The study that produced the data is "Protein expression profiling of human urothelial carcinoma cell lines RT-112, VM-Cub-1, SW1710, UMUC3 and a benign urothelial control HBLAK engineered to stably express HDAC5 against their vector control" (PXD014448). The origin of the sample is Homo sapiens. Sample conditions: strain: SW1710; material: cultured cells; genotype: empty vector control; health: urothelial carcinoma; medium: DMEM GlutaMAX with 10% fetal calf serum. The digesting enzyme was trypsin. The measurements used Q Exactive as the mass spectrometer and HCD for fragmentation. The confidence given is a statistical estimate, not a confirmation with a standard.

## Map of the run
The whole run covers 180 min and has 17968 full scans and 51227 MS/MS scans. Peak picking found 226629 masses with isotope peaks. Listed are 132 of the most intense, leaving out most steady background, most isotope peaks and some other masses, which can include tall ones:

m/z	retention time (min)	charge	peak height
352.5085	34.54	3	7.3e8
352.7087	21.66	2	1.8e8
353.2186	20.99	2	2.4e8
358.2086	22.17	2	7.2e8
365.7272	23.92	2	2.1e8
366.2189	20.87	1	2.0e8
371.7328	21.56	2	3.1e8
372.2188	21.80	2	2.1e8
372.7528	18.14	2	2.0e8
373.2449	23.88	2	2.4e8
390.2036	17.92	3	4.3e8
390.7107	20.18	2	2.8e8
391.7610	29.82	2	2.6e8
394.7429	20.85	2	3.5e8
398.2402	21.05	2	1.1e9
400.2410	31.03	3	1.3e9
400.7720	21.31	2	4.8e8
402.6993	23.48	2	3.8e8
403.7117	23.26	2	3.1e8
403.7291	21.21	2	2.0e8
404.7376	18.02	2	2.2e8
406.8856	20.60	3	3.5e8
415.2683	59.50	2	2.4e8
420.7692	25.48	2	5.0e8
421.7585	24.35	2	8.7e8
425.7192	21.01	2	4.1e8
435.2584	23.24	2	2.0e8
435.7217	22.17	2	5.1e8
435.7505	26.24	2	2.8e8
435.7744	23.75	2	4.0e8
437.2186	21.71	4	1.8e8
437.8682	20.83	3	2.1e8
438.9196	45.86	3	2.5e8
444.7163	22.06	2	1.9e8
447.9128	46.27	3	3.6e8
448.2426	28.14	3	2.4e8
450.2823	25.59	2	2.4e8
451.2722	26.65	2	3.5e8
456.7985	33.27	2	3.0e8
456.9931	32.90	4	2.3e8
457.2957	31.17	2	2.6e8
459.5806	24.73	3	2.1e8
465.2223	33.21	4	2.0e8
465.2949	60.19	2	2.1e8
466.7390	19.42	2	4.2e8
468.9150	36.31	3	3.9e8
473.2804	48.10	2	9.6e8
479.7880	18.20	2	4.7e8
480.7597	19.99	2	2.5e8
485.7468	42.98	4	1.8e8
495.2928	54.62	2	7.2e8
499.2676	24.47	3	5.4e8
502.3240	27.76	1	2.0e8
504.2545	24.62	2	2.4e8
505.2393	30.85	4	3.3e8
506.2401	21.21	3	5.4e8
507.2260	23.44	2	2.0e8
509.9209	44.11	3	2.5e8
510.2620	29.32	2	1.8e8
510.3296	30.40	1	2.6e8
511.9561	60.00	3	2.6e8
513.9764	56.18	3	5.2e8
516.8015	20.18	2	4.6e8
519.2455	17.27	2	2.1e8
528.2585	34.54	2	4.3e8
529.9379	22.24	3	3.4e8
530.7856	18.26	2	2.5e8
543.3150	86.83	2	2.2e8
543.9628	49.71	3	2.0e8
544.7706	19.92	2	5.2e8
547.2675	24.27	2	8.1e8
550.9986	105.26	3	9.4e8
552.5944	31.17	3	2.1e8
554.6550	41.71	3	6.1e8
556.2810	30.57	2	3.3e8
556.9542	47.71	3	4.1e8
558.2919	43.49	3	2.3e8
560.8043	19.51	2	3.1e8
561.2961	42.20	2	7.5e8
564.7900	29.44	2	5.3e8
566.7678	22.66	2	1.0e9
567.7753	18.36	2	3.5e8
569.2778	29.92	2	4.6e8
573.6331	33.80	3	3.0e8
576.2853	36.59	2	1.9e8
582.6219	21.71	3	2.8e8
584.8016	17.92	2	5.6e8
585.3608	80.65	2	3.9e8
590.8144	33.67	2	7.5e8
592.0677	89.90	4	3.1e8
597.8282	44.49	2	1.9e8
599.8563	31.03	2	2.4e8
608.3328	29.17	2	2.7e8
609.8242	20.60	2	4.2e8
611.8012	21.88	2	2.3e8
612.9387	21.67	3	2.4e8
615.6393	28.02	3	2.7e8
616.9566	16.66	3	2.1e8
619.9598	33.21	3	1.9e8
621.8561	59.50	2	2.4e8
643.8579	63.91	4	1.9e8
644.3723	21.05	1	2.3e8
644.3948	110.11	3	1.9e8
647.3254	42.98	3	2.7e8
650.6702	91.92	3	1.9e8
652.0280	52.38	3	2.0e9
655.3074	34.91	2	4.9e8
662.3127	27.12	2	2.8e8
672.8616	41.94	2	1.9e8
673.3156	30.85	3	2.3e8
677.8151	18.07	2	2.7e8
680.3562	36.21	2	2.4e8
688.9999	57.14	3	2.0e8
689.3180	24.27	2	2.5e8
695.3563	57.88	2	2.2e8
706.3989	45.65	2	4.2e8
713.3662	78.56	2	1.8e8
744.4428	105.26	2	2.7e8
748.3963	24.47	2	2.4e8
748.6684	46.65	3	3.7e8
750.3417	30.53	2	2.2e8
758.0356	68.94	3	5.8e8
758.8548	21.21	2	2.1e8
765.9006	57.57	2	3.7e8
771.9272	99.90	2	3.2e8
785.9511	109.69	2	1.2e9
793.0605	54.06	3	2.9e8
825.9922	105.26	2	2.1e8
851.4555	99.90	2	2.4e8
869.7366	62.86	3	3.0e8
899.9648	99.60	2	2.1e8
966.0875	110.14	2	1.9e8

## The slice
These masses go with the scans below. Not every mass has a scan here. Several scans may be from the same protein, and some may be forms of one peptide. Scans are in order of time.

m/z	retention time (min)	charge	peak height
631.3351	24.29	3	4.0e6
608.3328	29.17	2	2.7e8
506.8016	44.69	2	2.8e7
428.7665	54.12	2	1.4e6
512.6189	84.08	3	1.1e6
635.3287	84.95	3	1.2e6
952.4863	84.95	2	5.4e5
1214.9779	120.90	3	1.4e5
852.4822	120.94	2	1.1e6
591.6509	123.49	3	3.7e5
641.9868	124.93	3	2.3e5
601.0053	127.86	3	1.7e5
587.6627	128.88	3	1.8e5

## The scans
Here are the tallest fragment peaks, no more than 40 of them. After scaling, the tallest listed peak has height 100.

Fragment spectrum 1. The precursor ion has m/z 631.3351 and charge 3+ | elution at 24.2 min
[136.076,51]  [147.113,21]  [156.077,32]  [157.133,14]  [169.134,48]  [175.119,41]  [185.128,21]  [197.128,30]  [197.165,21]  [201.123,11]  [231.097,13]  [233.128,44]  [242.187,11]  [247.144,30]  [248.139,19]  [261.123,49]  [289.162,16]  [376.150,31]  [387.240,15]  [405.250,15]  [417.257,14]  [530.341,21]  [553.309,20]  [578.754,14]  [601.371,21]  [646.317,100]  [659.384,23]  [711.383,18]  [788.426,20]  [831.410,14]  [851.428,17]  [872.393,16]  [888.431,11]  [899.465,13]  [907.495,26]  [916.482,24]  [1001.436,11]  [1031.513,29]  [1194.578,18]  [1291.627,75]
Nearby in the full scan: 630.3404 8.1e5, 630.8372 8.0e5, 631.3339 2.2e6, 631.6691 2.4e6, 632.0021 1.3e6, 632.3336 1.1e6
Proposed peptide: KIYPVPYDQEELKNR, probability 99%
Source protein: UDP-glucuronosyltransferase 1A6 (UGT1A6, P19224)
Annotated peaks: 136.076 Y immonium, 169.134 internal-PV-CO, 175.119 y1+, 197.128 internal-PV, 233.128 internal-YP-CO, 242.187 b2+, 261.123 internal-YP, 289.162 y2+, 376.150 internal-PYD, 387.240 b3-H2O+, 405.250 b3+, 417.257 y3+, 530.341 y4+, 601.371 b5+, 646.317 y10++, 659.384 y5+, 788.426 y6+, 899.465 y7-NH3+, 916.482 y7+, 1031.513 y8+, 1194.578 y9+, 1291.627 y10+

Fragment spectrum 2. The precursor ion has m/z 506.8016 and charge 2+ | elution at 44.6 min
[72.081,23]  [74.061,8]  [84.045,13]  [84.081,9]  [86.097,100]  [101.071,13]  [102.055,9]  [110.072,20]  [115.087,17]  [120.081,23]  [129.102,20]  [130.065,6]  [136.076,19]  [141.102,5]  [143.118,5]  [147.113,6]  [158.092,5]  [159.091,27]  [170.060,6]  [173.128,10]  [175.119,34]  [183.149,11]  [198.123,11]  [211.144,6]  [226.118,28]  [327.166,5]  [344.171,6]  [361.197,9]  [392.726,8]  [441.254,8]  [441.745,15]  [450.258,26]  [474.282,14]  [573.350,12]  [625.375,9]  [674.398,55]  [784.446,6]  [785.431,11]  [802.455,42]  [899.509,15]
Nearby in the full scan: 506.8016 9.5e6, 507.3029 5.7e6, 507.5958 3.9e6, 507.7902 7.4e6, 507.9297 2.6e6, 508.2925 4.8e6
Proposed peptide: IPQTVLWR, probability 99%
Source protein: UDP-glucuronosyltransferase 1A6 (UGT1A6, P19224) (or a close relative)
Annotated peaks: 72.081 V immonium, 74.061 T immonium, 84.045 Q-NH3 immonium, 86.097 L/I immonium, 101.071 Q immonium, 158.092 y1-NH3+, 159.091 W immonium, 175.119 y1+, 183.149 a2+, 198.123 internal-PQ-CO, 211.144 b2+, 226.118 internal-PQ, 327.166 internal-PQT, 344.171 y2-NH3+, 361.197 y2+, 392.726 y6-H2O++, 441.254 y7-H2O++, 441.745 y7-NH3++, 450.258 y7++, 474.282 y3+, 573.350 y4+, 674.398 y5+, 784.446 y6-H2O+, 785.431 y6-NH3+, 802.455 y6+, 899.509 y7+

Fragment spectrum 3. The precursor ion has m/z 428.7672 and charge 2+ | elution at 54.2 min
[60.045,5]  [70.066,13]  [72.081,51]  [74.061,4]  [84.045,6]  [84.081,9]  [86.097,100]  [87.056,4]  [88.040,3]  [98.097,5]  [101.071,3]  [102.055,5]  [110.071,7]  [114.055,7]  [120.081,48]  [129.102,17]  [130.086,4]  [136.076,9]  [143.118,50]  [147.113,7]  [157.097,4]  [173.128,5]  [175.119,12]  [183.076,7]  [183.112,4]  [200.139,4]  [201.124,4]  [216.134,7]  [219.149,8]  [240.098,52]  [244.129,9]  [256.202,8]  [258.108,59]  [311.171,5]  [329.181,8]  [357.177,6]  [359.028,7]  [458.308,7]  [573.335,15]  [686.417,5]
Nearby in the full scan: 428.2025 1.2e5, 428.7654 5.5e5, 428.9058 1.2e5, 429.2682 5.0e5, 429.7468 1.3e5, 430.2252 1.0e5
Proposed peptide: (cam)-LLDIVAR, probability 75% / something else, probability 25%
Source protein: Heat shock protein 75 kDa, mitochondrial (TRAP1, Q12931), if the peptide is right
Annotated peaks: 72.081 V immonium, 86.097 L/I immonium, 88.040 D immonium, 143.118 a1+, 175.119 y1+, 256.202 a2+, 458.308 y4+, 573.335 y5+, 686.417 y6+

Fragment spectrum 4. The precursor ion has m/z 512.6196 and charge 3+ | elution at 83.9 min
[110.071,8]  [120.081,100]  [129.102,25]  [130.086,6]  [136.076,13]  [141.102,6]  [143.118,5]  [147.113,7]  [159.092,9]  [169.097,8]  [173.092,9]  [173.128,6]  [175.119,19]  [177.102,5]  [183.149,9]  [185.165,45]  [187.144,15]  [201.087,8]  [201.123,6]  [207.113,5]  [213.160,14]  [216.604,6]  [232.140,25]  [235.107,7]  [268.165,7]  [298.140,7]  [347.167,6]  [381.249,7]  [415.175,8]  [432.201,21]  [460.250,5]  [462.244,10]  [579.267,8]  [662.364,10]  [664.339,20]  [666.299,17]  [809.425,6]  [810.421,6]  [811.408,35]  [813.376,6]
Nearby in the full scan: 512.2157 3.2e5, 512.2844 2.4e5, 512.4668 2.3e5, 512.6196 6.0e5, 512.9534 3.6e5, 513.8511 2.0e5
Proposed peptide: KLPLGLTFSFPC(cam)R, probability 90%
Source protein: Hexokinase HKDC1 (HKDC1, Q2TB90)
Annotated peaks: 120.081 F immonium, 175.119 y1+, 216.604 y3++, 268.165 internal-PLG, 381.249 internal-LPLG, 415.175 y3-NH3+, 432.201 y3+, 579.267 y4+, 666.299 y5+, 813.376 y6+

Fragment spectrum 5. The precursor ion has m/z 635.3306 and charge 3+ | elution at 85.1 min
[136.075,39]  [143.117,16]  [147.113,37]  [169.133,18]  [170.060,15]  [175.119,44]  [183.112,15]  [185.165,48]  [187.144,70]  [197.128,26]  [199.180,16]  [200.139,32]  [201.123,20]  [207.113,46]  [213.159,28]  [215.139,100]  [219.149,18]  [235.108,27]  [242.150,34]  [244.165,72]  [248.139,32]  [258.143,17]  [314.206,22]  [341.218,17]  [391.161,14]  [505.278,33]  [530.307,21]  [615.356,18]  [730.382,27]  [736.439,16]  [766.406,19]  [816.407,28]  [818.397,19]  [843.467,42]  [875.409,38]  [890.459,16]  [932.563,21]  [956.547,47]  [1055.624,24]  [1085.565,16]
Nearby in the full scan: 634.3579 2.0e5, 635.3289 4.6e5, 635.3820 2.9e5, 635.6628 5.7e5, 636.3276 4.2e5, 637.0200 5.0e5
Proposed peptide: LQVLVEEAFGC(cam)QLQNR, probability 90%
Source protein: Nondiscriminating glutamyl-tRNA synthetase EARS2, mitochondrial (EARS2, Q5JPH6)
Annotated peaks: 175.119 y1+, 242.150 b2+, 341.218 b3+, 530.307 y4+, 818.397 y6+, 875.409 y7+

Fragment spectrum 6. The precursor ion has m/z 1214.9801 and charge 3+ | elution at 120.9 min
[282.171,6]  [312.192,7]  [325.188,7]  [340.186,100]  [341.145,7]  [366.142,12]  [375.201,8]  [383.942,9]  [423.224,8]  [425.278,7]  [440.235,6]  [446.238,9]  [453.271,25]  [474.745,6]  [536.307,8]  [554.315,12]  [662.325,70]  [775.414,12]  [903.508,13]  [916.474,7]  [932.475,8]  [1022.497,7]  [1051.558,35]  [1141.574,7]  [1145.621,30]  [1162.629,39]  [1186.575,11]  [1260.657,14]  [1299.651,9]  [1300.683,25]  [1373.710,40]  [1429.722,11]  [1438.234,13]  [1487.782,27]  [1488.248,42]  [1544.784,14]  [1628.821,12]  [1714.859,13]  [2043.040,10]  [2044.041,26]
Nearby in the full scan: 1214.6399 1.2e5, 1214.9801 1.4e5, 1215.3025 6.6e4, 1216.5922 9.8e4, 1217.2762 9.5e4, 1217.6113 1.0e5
Proposed peptide: TLPELITQFN(deam)LTQVTC(cam)HSALLDLEKLPEFNR isolated at M+1, probability 65% / TLPELITQFNLTQ(deam)VTC(cam)HSALLDLEKLPEFNR isolated at M+1, probability 10% / TLPELITQ(deam)FNLTQVTC(cam)HSALLDLEKLPEFNR isolated at M+1, probability 10% / TLPELITQFNLTQVTC(cam)HSALLDLEKLPEFNR isolated at M+2, probability 5%
Either deamidation, or the instrument picked a heavier isotope.
Source protein: Nondiscriminating glutamyl-tRNA synthetase EARS2, mitochondrial (EARS2, Q5JPH6)
Annotated peaks (best match): 312.192 b3+, 340.186 internal-LPE, 423.224 b4-H2O+, 453.271 internal-LPEL, 536.307 b5-H2O+, 554.315 b5+, 662.325 y5+, 775.414 y6+, 903.508 y7+, 1141.574 b10-NH3+, 1145.621 y9+, 1260.657 y10+, 1373.710 y23++, 1488.248 y25++, 1544.784 y26++, 2043.040 y17+, 2044.041 y17+ 13C

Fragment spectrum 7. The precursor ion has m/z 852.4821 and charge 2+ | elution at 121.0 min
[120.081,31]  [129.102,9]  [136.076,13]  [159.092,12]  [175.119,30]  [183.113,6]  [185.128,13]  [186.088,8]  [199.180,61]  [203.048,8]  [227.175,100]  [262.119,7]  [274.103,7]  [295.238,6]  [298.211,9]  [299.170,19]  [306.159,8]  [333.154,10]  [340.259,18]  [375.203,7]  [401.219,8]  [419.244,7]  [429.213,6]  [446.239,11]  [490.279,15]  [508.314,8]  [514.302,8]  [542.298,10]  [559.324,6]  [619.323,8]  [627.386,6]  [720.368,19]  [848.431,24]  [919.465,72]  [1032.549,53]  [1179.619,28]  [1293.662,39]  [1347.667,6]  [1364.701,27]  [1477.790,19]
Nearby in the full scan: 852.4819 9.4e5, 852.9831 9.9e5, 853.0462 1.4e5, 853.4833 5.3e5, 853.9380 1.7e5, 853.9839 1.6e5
Proposed peptide: ILLANFLAQTEALMR, probability 99%
Source protein: Glucose-6-phosphate isomerase (GPI, P06744)
Annotated peaks: 120.081 F immonium, 175.119 y1+, 185.128 internal-LA, 186.088 internal-AN, 199.180 a2+, 227.175 b2+, 262.119 internal-NF, 298.211 internal-LLA, 299.170 internal-LAN, 306.159 y2+, 333.154 internal-ANF, 340.259 b3+, 375.203 internal-NFL, 419.244 y3+, 446.239 internal-LANF, 490.279 y4+, 508.314 b5-NH3+, 619.323 y5+, 720.368 y6+, 848.431 y7+, 919.465 y8+, 1032.549 y9+, 1179.619 y10+, 1293.662 y11+, 1347.667 y12-NH3+, 1364.701 y12+, 1477.790 y13+

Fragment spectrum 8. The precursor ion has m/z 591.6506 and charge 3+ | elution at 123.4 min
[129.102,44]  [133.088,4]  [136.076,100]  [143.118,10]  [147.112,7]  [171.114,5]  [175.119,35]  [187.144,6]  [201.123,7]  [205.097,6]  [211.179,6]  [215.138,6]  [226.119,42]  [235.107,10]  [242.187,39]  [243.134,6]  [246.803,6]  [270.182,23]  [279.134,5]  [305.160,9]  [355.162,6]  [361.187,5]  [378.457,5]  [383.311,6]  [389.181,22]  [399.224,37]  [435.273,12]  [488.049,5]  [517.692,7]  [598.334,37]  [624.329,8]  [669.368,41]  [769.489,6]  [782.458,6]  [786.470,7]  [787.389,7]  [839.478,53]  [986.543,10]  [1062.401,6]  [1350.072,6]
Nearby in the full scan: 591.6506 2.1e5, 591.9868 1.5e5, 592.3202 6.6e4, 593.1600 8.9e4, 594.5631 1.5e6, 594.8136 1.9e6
Proposed peptide: (cam)-VIEPQYFGLAYLFR, probability 75% / something else, probability 25%
Source protein: Leucine-rich PPR motif-containing protein, mitochondrial (LRPPRC, P42704), if the peptide is right
Annotated peaks: 129.102 a1+, 136.076 Y immonium, 143.118 internal-GL-CO, 171.114 internal-GL, 175.119 y1+, 205.097 internal-FG, 215.138 internal-IE-CO, 226.119 internal-PQ, 235.107 internal-AY, 242.187 a2+, 243.134 internal-IE, 270.182 b2+, 305.160 y2-NH3+, 355.162 internal-EPQ, 389.181 internal-PQY, 399.224 b3+, 435.273 y3+, 598.334 y4+, 624.329 b5+, 669.368 y5+, 782.458 y6+, 787.389 b6+, 839.478 y7+, 986.543 y8+

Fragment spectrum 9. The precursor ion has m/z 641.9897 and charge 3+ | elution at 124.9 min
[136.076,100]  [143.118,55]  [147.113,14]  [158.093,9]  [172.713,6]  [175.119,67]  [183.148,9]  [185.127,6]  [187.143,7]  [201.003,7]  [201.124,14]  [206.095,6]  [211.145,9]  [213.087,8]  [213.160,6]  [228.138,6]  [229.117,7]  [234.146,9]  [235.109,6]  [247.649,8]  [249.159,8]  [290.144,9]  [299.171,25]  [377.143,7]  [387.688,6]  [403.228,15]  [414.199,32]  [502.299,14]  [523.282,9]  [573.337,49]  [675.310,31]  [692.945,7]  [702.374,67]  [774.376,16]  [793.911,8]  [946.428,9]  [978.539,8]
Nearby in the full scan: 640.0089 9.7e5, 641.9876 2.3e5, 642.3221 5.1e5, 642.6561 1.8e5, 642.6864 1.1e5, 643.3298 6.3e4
Proposed peptide: (cam)-LQDFNVGDYIEAVLDR, probability 70% / something else, probability 30%
Source protein: Glycogen phosphorylase, brain form (PYGB, P11216), if the peptide is right
Annotated peaks: 136.076 Y immonium, 143.118 a1+, 158.093 y1-NH3+, 175.119 y1+, 201.124 internal-LD-CO, 213.160 internal-VL, 229.117 internal-LD, 290.144 y2+, 299.171 b2+, 377.143 internal-DFN, 403.228 y3+, 414.199 b3+, 502.299 y4+, 573.337 y5+, 675.310 b5+, 702.374 y6+, 774.376 b6+, 946.428 b8+

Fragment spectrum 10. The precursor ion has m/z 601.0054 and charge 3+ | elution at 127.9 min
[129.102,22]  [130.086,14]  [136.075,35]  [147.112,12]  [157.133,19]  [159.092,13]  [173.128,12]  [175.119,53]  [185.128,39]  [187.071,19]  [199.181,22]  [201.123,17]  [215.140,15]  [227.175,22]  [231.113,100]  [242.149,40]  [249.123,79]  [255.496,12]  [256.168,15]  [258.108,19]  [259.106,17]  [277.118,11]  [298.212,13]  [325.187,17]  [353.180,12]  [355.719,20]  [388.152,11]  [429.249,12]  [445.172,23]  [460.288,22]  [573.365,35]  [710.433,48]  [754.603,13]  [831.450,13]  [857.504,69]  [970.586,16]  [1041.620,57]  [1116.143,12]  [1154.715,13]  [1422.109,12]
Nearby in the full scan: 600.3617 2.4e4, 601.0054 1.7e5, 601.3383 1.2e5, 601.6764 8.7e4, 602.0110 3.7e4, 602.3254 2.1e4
Proposed peptide: EFEGAIIALFHLLATR, probability 99%
Source protein: Protein transport protein Sec61 subunit alpha isoform 1 (SEC61A1, P61619)
Annotated peaks: 157.133 internal-AI-CO, 175.119 y1+, 185.128 internal-AI, 187.071 internal-EG, 199.181 internal-II-CO, 227.175 internal-II, 242.149 internal-GAI, 249.123 a2+, 258.108 internal-EGA, 259.106 b2-H2O+, 277.118 b2+, 298.212 internal-AII, 355.719 y6++, 388.152 b3-H2O+, 429.249 y7++, 445.172 b4-H2O+, 460.288 y4+, 573.365 y5+, 710.433 y6+, 857.504 y7+, 970.586 y8+, 1041.620 y9+, 1154.715 y10+

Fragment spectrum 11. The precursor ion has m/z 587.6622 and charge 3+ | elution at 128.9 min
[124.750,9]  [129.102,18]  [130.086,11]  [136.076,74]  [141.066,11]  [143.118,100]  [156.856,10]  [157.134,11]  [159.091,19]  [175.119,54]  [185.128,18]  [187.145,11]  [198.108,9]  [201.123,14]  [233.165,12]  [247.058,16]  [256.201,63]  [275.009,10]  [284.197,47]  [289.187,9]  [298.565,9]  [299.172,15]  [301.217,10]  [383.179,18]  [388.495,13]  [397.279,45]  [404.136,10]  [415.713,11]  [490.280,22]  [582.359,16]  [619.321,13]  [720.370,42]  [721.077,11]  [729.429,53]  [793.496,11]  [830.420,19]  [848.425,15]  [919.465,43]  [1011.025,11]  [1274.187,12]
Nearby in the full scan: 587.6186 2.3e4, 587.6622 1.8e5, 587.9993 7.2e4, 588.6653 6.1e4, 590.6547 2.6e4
Relative to scan 7, this peptide measures about 57.02 Da heavier. The peaks in common include that scan's y1+, y4+, y5+, y6+, y7+ and y8+. Moved by the same mass: scan 7's b2+ to 284.197, b3+ to 397.279.
Proposed peptide: (cam)-ILLANFLAQTEALMR, probability 75% / something else, probability 25%
Source protein: Glucose-6-phosphate isomerase (GPI, P06744), if the peptide is right
Annotated peaks: 143.118 a1+, 157.134 internal-LA-CO, 175.119 y1+, 185.128 internal-LA, 256.201 a2+, 284.197 b2+, 299.172 internal-LAN, 397.279 b3+, 415.713 y7-H2O++, 490.280 y4+, 582.359 b5+, 619.321 y5+, 720.370 y6+, 729.429 b6+, 830.420 y7-H2O+, 848.425 y7+, 919.465 y8+

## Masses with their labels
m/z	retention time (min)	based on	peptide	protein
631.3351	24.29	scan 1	KIYPVPYDQEELKNR	UGT1A6
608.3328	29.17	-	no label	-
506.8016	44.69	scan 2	IPQTVLWR	UGT1A6 (or a close relative)
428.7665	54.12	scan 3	(cam)-LLDIVAR (uncertain)	TRAP1, if the peptide is right
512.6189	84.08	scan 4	KLPLGLTFSFPC(cam)R	HKDC1
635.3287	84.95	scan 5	LQVLVEEAFGC(cam)QLQNR	EARS2
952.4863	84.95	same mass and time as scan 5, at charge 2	LQVLVEEAFGC(cam)QLQNR	EARS2
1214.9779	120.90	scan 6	TLPELITQFN(deam)LTQVTC(cam)HSALLDLEKLPEFNR isolated at M+1 (uncertain)	EARS2
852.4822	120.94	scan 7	ILLANFLAQTEALMR	GPI
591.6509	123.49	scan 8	(cam)-VIEPQYFGLAYLFR (uncertain)	LRPPRC, if the peptide is right
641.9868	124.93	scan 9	(cam)-LQDFNVGDYIEAVLDR (uncertain)	PYGB, if the peptide is right
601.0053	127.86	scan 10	EFEGAIIALFHLLATR	SEC61A1
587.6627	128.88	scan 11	(cam)-ILLANFLAQTEALMR (uncertain)	GPI, if the peptide is right

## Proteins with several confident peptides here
- Scans 1 and 2: 2 peptides of UDP-glucuronosyltransferase 1A6 (UGT1A6, P19224). These scans cover residues 76-90 and 328-335 of its 532 residues. 1 of the peptides could also come from a close relative.
- Scans 5 and 6: 2 peptides of Nondiscriminating glutamyl-tRNA synthetase EARS2, mitochondrial (EARS2, Q5JPH6). These scans cover residues 326-356 and 376-391 of its 523 residues.